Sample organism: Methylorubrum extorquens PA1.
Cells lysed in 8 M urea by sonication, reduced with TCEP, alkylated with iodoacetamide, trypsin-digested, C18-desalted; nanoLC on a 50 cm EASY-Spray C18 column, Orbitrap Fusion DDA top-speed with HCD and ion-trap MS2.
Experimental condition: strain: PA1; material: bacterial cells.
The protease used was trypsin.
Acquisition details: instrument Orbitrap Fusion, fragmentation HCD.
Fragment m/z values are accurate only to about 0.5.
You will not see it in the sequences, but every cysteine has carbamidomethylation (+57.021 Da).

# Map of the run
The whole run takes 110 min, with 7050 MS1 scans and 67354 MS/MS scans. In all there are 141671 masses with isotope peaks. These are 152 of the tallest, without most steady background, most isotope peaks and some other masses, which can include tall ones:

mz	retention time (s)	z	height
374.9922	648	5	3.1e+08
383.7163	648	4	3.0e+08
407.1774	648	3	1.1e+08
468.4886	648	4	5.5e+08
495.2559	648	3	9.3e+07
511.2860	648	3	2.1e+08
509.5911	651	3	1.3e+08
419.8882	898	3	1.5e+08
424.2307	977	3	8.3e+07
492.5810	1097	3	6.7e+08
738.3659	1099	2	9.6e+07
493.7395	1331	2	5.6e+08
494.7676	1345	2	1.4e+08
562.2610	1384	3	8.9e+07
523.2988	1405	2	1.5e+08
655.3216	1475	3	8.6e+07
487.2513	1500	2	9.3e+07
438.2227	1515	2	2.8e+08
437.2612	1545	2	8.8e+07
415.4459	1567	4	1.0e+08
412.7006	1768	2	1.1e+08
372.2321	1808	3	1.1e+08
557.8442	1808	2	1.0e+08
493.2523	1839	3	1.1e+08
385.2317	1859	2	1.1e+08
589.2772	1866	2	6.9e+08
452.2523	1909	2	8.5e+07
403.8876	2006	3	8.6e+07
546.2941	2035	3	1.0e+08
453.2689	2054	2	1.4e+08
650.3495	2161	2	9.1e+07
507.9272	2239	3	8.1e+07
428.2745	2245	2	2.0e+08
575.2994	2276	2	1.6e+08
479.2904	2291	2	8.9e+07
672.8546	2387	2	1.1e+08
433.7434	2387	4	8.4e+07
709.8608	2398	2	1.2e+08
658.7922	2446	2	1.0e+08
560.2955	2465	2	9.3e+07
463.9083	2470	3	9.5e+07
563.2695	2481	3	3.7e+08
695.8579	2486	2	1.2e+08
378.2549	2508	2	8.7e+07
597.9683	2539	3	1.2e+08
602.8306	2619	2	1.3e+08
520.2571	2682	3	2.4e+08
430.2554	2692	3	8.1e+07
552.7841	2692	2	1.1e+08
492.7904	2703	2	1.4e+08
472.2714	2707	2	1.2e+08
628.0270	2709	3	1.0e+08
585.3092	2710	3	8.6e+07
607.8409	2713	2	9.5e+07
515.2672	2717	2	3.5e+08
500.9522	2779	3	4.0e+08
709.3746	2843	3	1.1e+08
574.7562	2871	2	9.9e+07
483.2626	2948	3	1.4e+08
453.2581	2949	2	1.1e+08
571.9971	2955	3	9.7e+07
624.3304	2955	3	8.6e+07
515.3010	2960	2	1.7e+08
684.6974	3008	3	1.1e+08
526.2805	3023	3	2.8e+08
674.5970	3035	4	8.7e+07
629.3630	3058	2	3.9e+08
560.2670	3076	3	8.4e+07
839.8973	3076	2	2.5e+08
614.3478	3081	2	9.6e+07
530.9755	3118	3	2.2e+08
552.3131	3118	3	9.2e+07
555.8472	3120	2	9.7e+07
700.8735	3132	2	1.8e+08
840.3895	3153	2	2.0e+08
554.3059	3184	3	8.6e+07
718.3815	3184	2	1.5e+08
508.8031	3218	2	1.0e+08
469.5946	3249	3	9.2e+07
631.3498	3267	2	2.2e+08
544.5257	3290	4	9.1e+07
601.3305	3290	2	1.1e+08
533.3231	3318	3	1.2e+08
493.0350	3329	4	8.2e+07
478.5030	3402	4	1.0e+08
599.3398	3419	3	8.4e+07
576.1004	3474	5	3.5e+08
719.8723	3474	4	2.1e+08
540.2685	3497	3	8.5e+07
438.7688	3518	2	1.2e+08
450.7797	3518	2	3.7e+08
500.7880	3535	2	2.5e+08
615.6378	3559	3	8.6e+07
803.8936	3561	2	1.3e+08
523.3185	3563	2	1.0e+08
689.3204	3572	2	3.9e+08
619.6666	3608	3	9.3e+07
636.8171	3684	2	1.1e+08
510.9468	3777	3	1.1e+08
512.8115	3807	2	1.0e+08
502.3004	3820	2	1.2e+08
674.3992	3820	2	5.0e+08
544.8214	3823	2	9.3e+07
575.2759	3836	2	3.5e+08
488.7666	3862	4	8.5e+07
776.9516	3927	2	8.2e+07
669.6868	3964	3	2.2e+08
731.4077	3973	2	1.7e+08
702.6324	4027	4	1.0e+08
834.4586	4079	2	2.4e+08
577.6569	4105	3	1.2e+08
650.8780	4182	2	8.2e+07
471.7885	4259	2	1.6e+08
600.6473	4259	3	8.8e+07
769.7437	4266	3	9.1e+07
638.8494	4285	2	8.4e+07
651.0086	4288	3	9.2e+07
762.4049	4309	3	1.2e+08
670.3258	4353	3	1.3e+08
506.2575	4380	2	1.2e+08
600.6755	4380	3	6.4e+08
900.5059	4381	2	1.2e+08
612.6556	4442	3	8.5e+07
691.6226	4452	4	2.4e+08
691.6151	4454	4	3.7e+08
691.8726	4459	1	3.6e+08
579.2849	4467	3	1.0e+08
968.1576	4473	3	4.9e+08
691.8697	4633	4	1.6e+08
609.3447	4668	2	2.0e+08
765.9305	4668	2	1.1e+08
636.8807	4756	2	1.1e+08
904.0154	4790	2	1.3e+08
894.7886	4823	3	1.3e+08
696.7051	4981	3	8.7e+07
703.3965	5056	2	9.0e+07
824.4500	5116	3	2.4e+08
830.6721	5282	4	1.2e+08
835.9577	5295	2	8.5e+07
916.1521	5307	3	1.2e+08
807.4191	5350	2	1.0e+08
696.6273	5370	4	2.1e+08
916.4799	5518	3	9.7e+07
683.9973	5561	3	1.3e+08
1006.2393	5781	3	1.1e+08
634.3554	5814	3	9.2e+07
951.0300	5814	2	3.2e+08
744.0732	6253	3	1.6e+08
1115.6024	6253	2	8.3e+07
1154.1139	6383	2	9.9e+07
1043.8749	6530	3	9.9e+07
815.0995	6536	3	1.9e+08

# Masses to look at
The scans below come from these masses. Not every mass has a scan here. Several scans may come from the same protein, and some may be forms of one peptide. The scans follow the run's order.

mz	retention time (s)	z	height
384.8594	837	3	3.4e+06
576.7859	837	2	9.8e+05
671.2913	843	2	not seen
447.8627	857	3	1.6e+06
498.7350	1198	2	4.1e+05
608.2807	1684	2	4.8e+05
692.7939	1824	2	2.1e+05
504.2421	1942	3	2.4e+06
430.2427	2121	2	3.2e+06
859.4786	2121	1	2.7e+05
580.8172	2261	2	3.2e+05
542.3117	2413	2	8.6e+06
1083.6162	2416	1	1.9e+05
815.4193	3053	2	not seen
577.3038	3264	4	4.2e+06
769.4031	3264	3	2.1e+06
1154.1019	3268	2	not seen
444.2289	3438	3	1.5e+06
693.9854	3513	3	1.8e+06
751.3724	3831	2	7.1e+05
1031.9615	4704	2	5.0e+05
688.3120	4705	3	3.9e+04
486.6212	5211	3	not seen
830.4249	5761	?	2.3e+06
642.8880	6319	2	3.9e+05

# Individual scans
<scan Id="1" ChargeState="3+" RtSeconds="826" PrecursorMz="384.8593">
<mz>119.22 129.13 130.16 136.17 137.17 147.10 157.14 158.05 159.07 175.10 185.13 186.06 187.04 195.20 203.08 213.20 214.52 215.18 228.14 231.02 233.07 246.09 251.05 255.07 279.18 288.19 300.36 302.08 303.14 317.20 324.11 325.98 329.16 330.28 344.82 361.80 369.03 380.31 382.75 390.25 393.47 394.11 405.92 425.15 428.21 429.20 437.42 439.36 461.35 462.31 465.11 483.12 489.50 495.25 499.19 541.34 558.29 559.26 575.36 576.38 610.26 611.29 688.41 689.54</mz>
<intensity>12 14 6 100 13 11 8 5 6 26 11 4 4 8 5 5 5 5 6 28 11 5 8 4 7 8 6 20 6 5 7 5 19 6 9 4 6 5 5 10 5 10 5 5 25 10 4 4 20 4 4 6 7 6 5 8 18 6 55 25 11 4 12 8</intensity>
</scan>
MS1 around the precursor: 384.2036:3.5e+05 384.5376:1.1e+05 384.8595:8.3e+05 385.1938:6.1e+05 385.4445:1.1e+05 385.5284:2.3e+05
Marked peaks:
175.10 y1
390.25 y3
461.35 y4
575.36 y5
288.19 y5^2+
688.41 y6
344.82 y6^2+
380.31 y7^2+
495.25 y9^2+
394.11 b3
465.11 b4
157.14 y1-H2O
558.29 y5-NH3
251.05 a2
136.17 imm Y
462.31 y4 isotope
559.26 y5-NH3 isotope
576.38 y5 isotope
What it could be:
1. YDDAINASKR	near certain, 99%
From: Outer membrane protein assembly factor BamD (bamD, B7KSD1, Methylorubrum extorquens)

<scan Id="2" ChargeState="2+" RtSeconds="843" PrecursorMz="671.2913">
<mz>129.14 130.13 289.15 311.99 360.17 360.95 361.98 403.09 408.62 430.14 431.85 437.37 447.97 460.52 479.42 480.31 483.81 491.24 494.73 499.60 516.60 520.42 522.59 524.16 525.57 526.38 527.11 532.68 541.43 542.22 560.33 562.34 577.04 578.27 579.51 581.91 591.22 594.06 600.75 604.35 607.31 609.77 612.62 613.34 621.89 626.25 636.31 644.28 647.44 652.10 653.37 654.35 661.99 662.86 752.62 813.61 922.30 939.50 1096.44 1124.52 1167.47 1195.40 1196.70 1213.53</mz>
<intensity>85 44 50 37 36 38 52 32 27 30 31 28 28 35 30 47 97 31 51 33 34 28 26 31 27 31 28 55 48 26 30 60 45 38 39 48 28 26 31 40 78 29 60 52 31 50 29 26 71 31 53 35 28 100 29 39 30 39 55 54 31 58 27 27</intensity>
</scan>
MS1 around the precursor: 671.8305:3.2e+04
Marked peaks:
289.15 y3
483.81 y8^2+
541.43 y9^2+
647.44 b5
939.50 b7
1124.52 b9
129.14 y1-H2O
What it could be:
1. MEDRDYENAAK	near certain, 99%
From: Outer membrane protein assembly factor BamD (bamD, B7KSD1, Methylorubrum extorquens)

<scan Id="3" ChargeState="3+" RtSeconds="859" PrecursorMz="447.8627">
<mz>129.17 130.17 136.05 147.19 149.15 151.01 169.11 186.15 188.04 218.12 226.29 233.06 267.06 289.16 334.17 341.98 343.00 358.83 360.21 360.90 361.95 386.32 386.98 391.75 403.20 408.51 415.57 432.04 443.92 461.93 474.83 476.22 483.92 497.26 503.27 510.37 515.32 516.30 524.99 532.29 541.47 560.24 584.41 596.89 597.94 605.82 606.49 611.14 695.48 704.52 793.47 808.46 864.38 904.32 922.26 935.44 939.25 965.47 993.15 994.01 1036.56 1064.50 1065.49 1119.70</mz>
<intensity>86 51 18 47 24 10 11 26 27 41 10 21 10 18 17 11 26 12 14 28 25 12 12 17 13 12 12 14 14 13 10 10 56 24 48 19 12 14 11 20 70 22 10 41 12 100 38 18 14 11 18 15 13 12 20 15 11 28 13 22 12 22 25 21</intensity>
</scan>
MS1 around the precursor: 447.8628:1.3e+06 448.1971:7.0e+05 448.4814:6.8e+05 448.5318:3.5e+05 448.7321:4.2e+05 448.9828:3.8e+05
Same neutral mass as scan 2, in a different charge state and at about the same time. The peaks in common include that scan's b7, y3, y8^2+ and y9^2+.
Marked peaks:
147.19 y1
218.12 y2
289.16 y3
403.20 y4
695.48 y6
483.92 y8^2+
541.47 y9^2+
605.82 y10^2+
939.25 b7
129.17 y1-H2O
386.32 y4-NH3
596.89 y10-H2O^2+
233.06 a2
267.06 y5^2+ or b4^2+
515.32 b4-NH3 or y5-NH3
532.29 b4 or y5
136.05 imm Y
What it could be:
1. MEDRDYENAAK	near certain, 99%
From: Outer membrane protein assembly factor BamD (bamD, B7KSD1, Methylorubrum extorquens)

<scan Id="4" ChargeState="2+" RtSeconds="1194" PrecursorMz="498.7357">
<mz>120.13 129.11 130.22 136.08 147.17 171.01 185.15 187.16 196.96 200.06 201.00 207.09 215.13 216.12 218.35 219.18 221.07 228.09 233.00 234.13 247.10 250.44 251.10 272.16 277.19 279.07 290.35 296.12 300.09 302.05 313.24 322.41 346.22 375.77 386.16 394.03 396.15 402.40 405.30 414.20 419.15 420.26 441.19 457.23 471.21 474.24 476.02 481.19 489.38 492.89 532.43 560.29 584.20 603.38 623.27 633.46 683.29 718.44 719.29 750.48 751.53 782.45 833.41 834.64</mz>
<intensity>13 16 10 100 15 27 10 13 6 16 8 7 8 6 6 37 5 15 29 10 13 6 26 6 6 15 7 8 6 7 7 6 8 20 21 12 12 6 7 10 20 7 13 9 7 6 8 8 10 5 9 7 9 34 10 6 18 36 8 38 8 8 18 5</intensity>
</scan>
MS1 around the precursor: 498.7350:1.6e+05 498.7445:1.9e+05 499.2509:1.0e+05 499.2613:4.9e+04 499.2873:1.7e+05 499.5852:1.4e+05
Against scan 1, the neutral mass is about 156.10 Da lighter. Recurring here: that scan's b3. Shifted by that mass: that scan's y3 to 234.13 (y2 here), y5 to 419.15 (y4 here), y6 to 532.43 (y5 here).
Marked peaks:
147.17 y1
234.13 y2
419.15 y4
532.43 y5
603.38 y6
718.44 y7
833.41 y8
279.07 b2
394.03 b3
129.11 y1-H2O
560.29 b5-H2O
251.10 a2
420.26 y4 isotope
719.29 y7 isotope
What it could be:
1. YDDAINASK	near certain, 99%
From: Outer membrane protein assembly factor BamD (bamD, B7KSD1, Methylorubrum extorquens)

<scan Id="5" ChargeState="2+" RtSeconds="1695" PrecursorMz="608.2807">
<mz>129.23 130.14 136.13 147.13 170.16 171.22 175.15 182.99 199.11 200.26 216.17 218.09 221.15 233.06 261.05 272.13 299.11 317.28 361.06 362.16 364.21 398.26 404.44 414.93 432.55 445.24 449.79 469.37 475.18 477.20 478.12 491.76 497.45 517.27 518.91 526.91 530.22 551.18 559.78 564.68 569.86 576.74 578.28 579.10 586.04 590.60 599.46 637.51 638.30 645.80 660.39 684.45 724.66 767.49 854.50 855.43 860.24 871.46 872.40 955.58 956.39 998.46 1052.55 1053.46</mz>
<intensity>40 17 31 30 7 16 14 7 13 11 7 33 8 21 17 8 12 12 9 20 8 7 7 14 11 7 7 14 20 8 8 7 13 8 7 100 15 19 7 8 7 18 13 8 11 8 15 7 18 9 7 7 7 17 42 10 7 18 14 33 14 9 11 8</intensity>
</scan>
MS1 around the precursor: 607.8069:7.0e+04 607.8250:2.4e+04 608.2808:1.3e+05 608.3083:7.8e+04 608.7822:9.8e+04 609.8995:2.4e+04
Marked peaks:
147.13 y1
218.09 y2
404.44 y4
475.18 y5
638.30 y6
767.49 y7
854.50 y8
955.58 y9
478.12 y9^2+
1052.55 y10
526.91 y10^2+
261.05 b2
362.16 b3
578.28 b5
998.46 b9
129.23 y1-H2O
233.06 a2
599.46 prec-H2O^2+
855.43 y8 isotope
956.39 y9 isotope
1053.46 y10 isotope
What it could be:
1. YPTSEYAADAK	near certain, 99%
From: Outer membrane protein assembly factor BamD (bamD, B7KSD1, Methylorubrum extorquens)

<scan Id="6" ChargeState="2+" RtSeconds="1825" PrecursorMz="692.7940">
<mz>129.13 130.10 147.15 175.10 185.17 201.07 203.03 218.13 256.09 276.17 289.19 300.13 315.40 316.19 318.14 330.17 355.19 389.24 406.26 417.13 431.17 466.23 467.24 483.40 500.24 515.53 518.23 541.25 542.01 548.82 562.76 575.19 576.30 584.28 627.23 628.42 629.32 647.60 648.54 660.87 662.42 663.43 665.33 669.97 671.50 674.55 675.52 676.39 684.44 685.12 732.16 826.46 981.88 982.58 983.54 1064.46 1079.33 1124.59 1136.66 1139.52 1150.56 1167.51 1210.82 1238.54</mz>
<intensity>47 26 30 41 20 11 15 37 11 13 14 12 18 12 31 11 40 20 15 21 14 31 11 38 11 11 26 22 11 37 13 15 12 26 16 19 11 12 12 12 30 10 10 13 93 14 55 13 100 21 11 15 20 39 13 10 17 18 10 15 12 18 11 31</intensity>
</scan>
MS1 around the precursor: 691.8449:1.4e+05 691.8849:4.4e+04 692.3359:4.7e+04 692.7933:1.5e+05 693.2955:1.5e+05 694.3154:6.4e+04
Against scan 2, the neutral mass is about 43.01 Da heavier. Recurring here: scan 2's y3 and y9^2+. Moved by the same mass: that scan's b7 to 982.58, b9 to 1167.51.
Marked peaks:
147.15 y1
218.13 y2
289.19 y3
541.25 y9^2+
175.10 b1
575.19 b4
982.58 b7
548.82 b8^2+
1167.51 b9
584.28 b9^2+
1238.54 b10
129.13 y1-H2O
1064.46 y9-NH3
1079.33 b8-NH3
276.17 a2
1139.52 a9
983.54 b7 isotope
What it could be:
1. (carb)-MEDRDYENAAK	likely, 65%
From: Outer membrane protein assembly factor BamD (bamD, B7KSD1, Methylorubrum extorquens), if the peptide is right

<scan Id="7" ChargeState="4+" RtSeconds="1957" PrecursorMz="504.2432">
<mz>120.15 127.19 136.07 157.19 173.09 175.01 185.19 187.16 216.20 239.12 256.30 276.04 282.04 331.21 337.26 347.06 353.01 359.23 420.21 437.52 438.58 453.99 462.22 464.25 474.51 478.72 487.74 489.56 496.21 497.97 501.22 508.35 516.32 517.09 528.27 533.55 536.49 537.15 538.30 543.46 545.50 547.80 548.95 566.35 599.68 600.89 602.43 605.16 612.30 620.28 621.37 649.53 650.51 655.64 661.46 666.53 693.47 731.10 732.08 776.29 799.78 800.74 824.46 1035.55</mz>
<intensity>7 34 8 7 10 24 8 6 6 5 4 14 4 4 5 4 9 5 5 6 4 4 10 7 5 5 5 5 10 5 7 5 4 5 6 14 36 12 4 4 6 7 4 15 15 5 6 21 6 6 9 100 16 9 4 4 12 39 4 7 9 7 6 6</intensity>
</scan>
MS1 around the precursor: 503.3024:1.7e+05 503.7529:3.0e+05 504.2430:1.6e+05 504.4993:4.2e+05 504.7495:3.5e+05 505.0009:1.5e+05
Marked peaks: none
What it could be: unassigned

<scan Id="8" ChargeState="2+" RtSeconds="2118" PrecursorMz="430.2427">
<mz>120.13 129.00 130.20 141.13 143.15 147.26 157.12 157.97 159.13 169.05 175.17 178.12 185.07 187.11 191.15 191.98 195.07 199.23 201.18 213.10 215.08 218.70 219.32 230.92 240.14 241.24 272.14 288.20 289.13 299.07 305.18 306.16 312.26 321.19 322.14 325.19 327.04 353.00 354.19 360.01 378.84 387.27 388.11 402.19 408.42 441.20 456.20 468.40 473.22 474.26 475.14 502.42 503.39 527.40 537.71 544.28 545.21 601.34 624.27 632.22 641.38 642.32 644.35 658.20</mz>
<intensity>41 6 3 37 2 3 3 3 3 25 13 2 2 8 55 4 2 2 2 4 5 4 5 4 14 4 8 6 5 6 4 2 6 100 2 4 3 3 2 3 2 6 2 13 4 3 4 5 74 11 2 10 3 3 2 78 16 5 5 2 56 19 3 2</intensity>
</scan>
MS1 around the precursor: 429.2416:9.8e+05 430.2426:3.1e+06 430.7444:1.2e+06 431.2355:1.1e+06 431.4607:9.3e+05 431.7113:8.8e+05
Marked peaks:
175.17 y1
289.13 y2
402.19 y3
473.22 y4
544.28 y5
641.38 y6
321.19 y6^2+
387.27 b4
157.12 y1-H2O
272.14 y2-NH3
456.20 y4-NH3
191.15 a2
288.20 a3
120.13 imm F
474.26 y4 isotope
545.21 y5 isotope
642.32 y6 isotope
What it could be:
1. AFPAAINR	near certain, 99%
From: Outer membrane protein assembly factor BamD (bamD, B7KSD1, Methylorubrum extorquens)

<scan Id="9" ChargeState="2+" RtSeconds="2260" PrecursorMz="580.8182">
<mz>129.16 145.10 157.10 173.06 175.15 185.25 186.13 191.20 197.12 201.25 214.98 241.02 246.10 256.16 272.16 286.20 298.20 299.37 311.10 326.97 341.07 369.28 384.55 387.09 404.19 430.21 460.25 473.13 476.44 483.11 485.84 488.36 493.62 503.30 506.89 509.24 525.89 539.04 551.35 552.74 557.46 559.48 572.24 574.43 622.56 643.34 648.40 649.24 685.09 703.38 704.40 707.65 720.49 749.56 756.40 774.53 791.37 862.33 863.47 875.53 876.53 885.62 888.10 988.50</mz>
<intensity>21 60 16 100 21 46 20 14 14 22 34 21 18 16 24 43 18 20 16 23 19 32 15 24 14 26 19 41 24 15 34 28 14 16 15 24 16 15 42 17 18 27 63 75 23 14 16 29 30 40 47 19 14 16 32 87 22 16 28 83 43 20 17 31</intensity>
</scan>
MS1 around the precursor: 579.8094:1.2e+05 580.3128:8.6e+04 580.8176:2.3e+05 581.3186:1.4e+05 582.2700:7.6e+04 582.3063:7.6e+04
Marked peaks:
175.15 y1
246.10 y2
473.13 y5
574.43 y6
703.38 y7
774.53 y8
875.53 y9
988.50 y10
173.06 b2
286.20 b3
387.09 b4
157.10 y1-H2O
369.28 b4-H2O
145.10 a2
430.21 a5
572.24 prec-H2O^2+
876.53 y9 isotope
What it could be:
1. TALTAETGGLAR	near certain, 99%
From: 1-acyl-sn-glycerol-3-phosphate acyltransferase (KEC54_17680, A0AAX3W9Z2, Methylorubrum extorquens)

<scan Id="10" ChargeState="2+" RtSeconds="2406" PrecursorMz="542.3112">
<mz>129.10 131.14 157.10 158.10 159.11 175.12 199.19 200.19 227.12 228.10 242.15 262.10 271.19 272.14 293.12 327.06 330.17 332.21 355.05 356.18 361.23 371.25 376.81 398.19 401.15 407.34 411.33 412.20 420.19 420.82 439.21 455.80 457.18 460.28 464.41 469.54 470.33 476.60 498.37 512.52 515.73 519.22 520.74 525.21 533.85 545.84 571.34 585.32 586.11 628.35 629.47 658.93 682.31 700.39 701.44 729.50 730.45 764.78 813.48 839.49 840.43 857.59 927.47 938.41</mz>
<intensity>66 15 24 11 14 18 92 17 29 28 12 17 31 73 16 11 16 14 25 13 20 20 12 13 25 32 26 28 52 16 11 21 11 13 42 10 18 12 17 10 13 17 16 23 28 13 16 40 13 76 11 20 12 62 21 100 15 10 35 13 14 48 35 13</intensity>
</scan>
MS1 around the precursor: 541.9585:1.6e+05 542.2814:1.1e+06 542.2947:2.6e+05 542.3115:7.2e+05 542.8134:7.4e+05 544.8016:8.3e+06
Marked peaks:
175.12 y1
272.14 y2
401.15 y3
571.34 y5
628.35 y6
729.50 y7
857.59 y8
227.12 b2
355.05 b3
157.10 y1-H2O
840.43 y8-NH3
439.21 b4-NH3
199.19 a2
327.06 a3
629.47 y6 isotope
730.45 y7 isotope
What it could be:
1. LLQTGGLEPR	near certain, 99%
From: Outer membrane protein assembly factor BamD (bamD, B7KSD1, Methylorubrum extorquens)

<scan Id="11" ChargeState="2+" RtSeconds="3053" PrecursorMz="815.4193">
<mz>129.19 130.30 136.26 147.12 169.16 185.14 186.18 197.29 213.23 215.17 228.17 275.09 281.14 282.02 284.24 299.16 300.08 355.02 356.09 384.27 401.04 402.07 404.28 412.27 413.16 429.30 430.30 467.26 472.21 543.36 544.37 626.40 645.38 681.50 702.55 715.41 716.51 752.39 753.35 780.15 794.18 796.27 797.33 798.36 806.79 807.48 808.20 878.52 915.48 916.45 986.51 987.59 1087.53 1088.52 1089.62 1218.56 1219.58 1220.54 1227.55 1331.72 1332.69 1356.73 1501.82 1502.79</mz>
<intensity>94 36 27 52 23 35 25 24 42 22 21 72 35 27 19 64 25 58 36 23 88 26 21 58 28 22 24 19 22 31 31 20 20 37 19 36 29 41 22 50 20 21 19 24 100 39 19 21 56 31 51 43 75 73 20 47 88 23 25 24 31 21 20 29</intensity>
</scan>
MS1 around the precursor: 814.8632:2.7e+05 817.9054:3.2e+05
Marked peaks:
147.12 y1
275.09 y3
404.28 y4
681.50 y6
752.39 y7
915.48 y8
986.51 y9
1087.53 y10
1218.56 y11
1331.72 y12
1501.82 y14
186.18 b2
299.16 b3
412.27 b4
543.36 b5
715.41 b7
878.52 b8
129.19 y1-H2O
169.16 b2-NH3
281.14 b3-H2O
626.40 b6-H2O
384.27 a4
806.79 prec-H2O^2+
136.26 imm Y
753.35 y7 isotope
916.45 y8 isotope
What it could be:
1. KGLLMTAYANYEGAK	near certain, 99%
From: Outer membrane protein assembly factor BamD (bamD, B7KSD1, Methylorubrum extorquens)

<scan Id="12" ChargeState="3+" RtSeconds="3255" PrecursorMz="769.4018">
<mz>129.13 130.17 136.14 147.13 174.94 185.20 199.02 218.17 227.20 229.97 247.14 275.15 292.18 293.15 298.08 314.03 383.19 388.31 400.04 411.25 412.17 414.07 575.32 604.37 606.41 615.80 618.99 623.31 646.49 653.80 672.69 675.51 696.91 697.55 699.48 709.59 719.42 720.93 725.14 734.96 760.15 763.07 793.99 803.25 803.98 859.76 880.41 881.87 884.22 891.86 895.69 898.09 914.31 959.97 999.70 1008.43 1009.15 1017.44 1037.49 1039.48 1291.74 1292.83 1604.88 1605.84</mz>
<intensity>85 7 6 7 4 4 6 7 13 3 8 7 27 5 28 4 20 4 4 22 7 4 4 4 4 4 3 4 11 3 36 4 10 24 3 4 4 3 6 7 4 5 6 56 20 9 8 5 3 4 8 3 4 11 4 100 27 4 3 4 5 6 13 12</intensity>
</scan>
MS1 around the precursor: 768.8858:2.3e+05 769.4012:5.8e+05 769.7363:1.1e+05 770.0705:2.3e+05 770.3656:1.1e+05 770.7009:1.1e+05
Marked peaks:
147.13 y1
218.17 y2
388.31 y4
604.37 y6
880.41 y8
1291.74 y12
646.49 y12^2+
696.91 y13^2+
1604.88 y15
803.25 y15^2+
859.76 y16^2+
672.69 y19^3+
292.18 b2
895.69 b16^2+
129.13 y1-H2O
793.99 y15-H2O^2+
275.15 b2-NH3
959.97 b17^2+ or y18^2+
1008.43 y19^2+ or y9
1605.84 y15 isotope
What it could be:
1. YKPEAIPDTPADKLYSEGLAK	near certain, 99%
From: Outer membrane protein assembly factor BamD (bamD, B7KSD1, Methylorubrum extorquens)

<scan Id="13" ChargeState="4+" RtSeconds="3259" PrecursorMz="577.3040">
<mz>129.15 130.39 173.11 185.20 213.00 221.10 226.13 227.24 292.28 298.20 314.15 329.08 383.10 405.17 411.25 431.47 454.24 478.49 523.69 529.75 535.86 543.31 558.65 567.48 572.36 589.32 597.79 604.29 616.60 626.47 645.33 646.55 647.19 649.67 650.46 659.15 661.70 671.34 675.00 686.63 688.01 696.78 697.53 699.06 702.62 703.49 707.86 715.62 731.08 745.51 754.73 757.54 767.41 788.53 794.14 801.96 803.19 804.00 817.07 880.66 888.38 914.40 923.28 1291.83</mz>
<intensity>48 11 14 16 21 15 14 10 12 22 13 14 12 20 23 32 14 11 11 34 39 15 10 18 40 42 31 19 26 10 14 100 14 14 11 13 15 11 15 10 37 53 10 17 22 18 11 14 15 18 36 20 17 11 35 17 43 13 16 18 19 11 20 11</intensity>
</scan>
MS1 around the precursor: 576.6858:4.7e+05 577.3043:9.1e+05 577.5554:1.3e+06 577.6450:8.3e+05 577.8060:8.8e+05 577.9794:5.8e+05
The same neutral mass as scan 12, in a different charge state and at about the same time. The peaks in common include that scan's b2, y6, y8, y12, y12^2+, y13^2+ and y15^2+.
Marked peaks:
604.29 y6
767.41 y7
880.66 y8
597.79 y11^2+
1291.83 y12
646.55 y12^2+
431.47 y12^3+
696.78 y13^2+
754.73 y14^2+
803.19 y15^2+
535.86 y15^3+
292.28 b2
589.32 b5
914.40 b8
129.15 y1-H2O
314.15 y3-NH3
688.01 y13-H2O^2+
745.51 y14-H2O^2+
794.14 y15-H2O^2+
What it could be:
1. YKPEAIPDTPADKLYSEGLAK	near certain, 99%
From: Outer membrane protein assembly factor BamD (bamD, B7KSD1, Methylorubrum extorquens)

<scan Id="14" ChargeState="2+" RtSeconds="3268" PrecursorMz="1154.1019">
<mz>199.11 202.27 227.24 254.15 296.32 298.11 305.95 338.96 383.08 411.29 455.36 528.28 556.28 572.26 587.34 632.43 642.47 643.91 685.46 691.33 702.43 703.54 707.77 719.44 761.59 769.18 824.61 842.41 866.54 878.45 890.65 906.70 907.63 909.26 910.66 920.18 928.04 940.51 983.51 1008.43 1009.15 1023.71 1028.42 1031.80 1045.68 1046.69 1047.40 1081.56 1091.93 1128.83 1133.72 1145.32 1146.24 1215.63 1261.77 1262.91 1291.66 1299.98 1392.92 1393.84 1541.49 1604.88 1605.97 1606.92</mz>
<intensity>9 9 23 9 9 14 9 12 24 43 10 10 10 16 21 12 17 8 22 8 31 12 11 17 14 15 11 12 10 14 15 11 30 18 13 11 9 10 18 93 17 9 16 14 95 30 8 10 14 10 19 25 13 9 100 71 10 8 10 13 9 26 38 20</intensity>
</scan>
Marked peaks:
1291.66 y12
1392.92 y13
1604.88 y15
702.43 b6
587.34 y6-NH3
572.26 b5-NH3
685.46 b6-NH3
1008.43 y9 or y19^2+
703.54 b6 isotope
What it could be:
1. YKPEAIPDTPADKLYSEGLAK as its M+1 isotope	long shot, 30%
2. ESVATSQGFVREIDTEIAARK	long shot, 5%
3. M(ox)TASRQTSAVIVGASGGIGGALMR	long shot, 5%
Another sequence also explains some of the peaks.
From: Outer membrane protein assembly factor BamD (bamD, B7KSD1, Methylorubrum extorquens), if the peptide is right

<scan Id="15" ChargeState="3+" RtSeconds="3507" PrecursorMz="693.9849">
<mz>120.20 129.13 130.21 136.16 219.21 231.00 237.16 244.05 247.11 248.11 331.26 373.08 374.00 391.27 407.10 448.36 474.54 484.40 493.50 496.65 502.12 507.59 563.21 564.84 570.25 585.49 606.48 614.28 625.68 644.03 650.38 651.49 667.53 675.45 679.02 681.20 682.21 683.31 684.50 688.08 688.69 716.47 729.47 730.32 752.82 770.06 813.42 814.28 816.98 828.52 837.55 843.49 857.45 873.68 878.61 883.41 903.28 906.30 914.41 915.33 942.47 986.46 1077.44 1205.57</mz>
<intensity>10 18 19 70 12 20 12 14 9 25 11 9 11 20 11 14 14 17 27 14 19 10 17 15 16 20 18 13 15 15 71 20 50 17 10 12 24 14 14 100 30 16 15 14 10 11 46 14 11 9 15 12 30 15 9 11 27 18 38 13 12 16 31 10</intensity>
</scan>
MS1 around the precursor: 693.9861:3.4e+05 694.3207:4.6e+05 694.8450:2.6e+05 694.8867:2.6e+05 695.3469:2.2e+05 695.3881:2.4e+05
Marked peaks:
448.36 y3
563.21 y4
650.38 y5
813.42 y6
914.41 y7
1077.44 y8
1205.57 y9
667.53 y10^2+
903.28 y14^2+
391.27 b3
816.98 b13^2+
614.28 b5-H2O
857.45 b7-H2O
493.50 b8-H2O^2+
248.11 a2
688.08 prec-H2O^3+
120.20 imm F
136.16 imm Y
651.49 y5 isotope
814.28 y6 isotope
915.33 y7 isotope
What it could be:
1. QFDQLDKQYTYSDWSR	near certain, 99%
From: Outer membrane protein assembly factor BamD (bamD, B7KSD1, Methylorubrum extorquens)

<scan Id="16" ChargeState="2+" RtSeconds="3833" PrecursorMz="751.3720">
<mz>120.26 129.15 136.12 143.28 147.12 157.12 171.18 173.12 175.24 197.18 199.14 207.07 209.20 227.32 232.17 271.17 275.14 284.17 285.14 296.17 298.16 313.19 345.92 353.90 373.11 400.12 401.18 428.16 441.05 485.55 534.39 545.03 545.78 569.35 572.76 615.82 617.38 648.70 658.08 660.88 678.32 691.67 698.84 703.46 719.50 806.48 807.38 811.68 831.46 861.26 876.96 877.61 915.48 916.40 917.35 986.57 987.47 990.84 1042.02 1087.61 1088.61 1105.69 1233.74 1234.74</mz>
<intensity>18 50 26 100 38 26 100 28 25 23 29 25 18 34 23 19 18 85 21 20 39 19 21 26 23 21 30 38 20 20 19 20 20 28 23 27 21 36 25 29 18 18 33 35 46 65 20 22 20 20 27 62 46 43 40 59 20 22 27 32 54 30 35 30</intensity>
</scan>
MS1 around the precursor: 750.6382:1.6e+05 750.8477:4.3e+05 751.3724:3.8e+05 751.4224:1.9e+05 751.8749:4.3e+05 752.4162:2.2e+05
Relative to scan 11, the neutral mass is about 128.09 Da lighter. The peaks in common include that scan's y1, y3, y8, y9 and y10. Moved by the same mass: that scan's b3 to 171.18 (b2 here), b4 to 284.17 (b3 here).
Marked peaks:
147.12 y1
275.14 y3
915.48 y8
986.57 y9
1087.61 y10
171.18 b2
284.17 b3
129.15 y1-H2O
569.35 b6-H2O
143.28 a2
136.12 imm Y
987.47 y9 isotope
What it could be:
1. GLLMTAYANYEGAK	near certain, 99%
From: Outer membrane protein assembly factor BamD (bamD, B7KSD1, Methylorubrum extorquens)

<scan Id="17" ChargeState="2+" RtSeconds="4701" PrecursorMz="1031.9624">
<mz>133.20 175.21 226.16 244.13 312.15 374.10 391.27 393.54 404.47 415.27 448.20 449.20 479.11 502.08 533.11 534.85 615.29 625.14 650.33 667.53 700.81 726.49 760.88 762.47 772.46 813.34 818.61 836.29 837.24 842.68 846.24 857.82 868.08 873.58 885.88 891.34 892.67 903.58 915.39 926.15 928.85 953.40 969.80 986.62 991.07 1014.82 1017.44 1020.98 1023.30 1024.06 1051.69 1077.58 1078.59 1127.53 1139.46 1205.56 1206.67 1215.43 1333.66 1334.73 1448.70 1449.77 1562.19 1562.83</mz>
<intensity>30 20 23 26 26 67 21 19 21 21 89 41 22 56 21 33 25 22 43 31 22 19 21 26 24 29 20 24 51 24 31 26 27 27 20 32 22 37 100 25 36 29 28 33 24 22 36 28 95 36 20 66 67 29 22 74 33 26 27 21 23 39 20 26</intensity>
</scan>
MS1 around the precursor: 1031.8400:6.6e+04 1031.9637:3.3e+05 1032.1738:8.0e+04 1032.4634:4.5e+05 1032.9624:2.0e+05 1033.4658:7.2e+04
Relative to scan 15, the neutral mass is about 17.02 Da lighter. Recurring here: scan 15's y3, y5, y6, y8, y9 and y10^2+. Shifted by that mass: scan 15's b3 to 374.10.
Marked peaks:
175.21 y1
448.20 y3
650.33 y5
813.34 y6
1077.58 y8
1205.56 y9
1333.66 y10
667.53 y10^2+
1448.70 y11
374.10 b3
502.08 b4
615.29 b5
244.13 y2-H2O
772.46 y12-H2O^2+
1023.30 prec-H2O^2+
1206.67 y9 isotope
1334.73 y10 isotope
What it could be:
1. (pyro)-QFDQLDKQYTYSDWSR	near certain, 99%
From: Outer membrane protein assembly factor BamD (bamD, B7KSD1, Methylorubrum extorquens)

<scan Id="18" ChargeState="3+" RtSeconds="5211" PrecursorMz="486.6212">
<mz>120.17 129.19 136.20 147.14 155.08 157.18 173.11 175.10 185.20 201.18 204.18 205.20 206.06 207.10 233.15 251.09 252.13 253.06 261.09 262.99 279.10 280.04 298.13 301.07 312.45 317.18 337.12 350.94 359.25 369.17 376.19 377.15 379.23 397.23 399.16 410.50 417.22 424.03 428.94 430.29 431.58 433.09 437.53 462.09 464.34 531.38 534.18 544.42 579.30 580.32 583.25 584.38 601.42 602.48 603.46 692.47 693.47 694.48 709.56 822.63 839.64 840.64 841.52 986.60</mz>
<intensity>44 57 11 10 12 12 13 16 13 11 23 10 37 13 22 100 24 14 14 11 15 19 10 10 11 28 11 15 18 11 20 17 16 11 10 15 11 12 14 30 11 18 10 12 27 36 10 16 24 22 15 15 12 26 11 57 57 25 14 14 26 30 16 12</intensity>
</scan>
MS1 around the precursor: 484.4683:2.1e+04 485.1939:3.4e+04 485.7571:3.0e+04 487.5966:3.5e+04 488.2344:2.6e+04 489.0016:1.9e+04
Marked peaks:
175.10 y1
359.25 y3
430.29 y4
531.38 y5
602.48 y6
350.94 b7^2+
379.23 b8^2+
428.94 b9^2+
464.34 b10^2+
584.38 y6-H2O
129.19 a2
157.18 b2 or y1-H2O
120.17 imm F
603.46 y6 isotope
What it could be:
1. GVPVTVFGVATALAR	near certain, 98%
From: Chitooligosaccharide deacetylase (puuE, A0AAX3WMN1, Methylorubrum extorquens)

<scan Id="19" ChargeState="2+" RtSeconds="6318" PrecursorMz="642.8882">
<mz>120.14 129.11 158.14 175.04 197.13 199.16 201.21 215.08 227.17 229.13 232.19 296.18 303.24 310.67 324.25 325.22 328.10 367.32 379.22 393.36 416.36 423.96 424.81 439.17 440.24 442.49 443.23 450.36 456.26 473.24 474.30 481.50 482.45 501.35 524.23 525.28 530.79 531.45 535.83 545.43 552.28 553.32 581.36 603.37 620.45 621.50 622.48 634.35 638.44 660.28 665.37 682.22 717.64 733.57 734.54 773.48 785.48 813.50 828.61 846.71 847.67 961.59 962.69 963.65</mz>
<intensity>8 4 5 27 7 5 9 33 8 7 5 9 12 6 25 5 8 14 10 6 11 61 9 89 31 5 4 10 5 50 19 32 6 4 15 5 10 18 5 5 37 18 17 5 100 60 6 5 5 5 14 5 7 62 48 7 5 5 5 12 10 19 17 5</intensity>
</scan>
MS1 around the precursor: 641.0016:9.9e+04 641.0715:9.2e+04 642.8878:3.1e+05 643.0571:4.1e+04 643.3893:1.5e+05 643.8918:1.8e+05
Marked peaks:
175.04 y1
303.24 y2
416.36 y3
473.24 y4
620.45 y5
310.67 y5^2+
733.57 y6
367.32 y6^2+
846.71 y7
423.96 y7^2+
961.59 y8
481.50 y8^2+
530.79 y9^2+
324.25 b3
439.17 b4
552.28 b5
665.37 b6
158.14 y1-NH3
456.26 y4-NH3
603.37 y5-NH3
828.61 y7-H2O
197.13 a2
296.18 a3
120.14 imm F
440.24 b4 isotope
474.30 y4 isotope
553.32 b5 isotope
What it could be:
1. (pyro)-QIVDLLFGLKR	near certain, 99%
From: Putative ABC transporter, ATPase (TK0001_1484, A0A1P8QPS1, Methylorubrum extorquens)

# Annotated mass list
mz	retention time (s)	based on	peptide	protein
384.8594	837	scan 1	YDDAINASKR	bamD
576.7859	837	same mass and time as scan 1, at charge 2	YDDAINASKR	bamD
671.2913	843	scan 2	MEDRDYENAAK	bamD
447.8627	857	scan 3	MEDRDYENAAK	bamD
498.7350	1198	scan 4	YDDAINASK	bamD
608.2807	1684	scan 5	YPTSEYAADAK	bamD
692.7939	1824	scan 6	(carb)-MEDRDYENAAK (uncertain)	bamD, if the peptide is right
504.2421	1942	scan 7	no label	-
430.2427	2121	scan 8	AFPAAINR	bamD
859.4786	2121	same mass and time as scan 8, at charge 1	AFPAAINR	bamD
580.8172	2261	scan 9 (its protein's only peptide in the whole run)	TALTAETGGLAR	1-acyl-sn-glycerol-3-phosphate acyltransferase (A0AAX3W9Z2) (rests on one peptide)
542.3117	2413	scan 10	LLQTGGLEPR	bamD
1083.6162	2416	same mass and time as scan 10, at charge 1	LLQTGGLEPR	bamD
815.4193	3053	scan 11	KGLLMTAYANYEGAK	bamD
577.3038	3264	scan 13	YKPEAIPDTPADKLYSEGLAK	bamD
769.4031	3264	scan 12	YKPEAIPDTPADKLYSEGLAK	bamD
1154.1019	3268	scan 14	YKPEAIPDTPADKLYSEGLAK as its M+1 isotope (only a guess)	bamD, if the peptide is right
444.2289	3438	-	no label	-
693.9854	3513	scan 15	QFDQLDKQYTYSDWSR	bamD
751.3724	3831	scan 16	GLLMTAYANYEGAK	bamD
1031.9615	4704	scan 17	(pyro)-QFDQLDKQYTYSDWSR	bamD
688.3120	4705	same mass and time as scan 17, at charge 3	(pyro)-QFDQLDKQYTYSDWSR	bamD
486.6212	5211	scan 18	GVPVTVFGVATALAR	puuE
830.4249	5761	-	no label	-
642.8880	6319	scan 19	(pyro)-QIVDLLFGLKR	Putative ABC transporter, ATPase (A0A1P8QPS1)

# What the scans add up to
- Scans 1, 2, 3, 4, 5, 8, 10, 11, 12, 13, 15, 16 and 17: 10 peptides of Outer membrane protein assembly factor BamD (bamD, B7KSD1, Methylorubrum extorquens). These scans cover residues 38-110, 160-170, 196-203 and 260-269 of its 291 residues. Scans 6 and 14 may belong here too.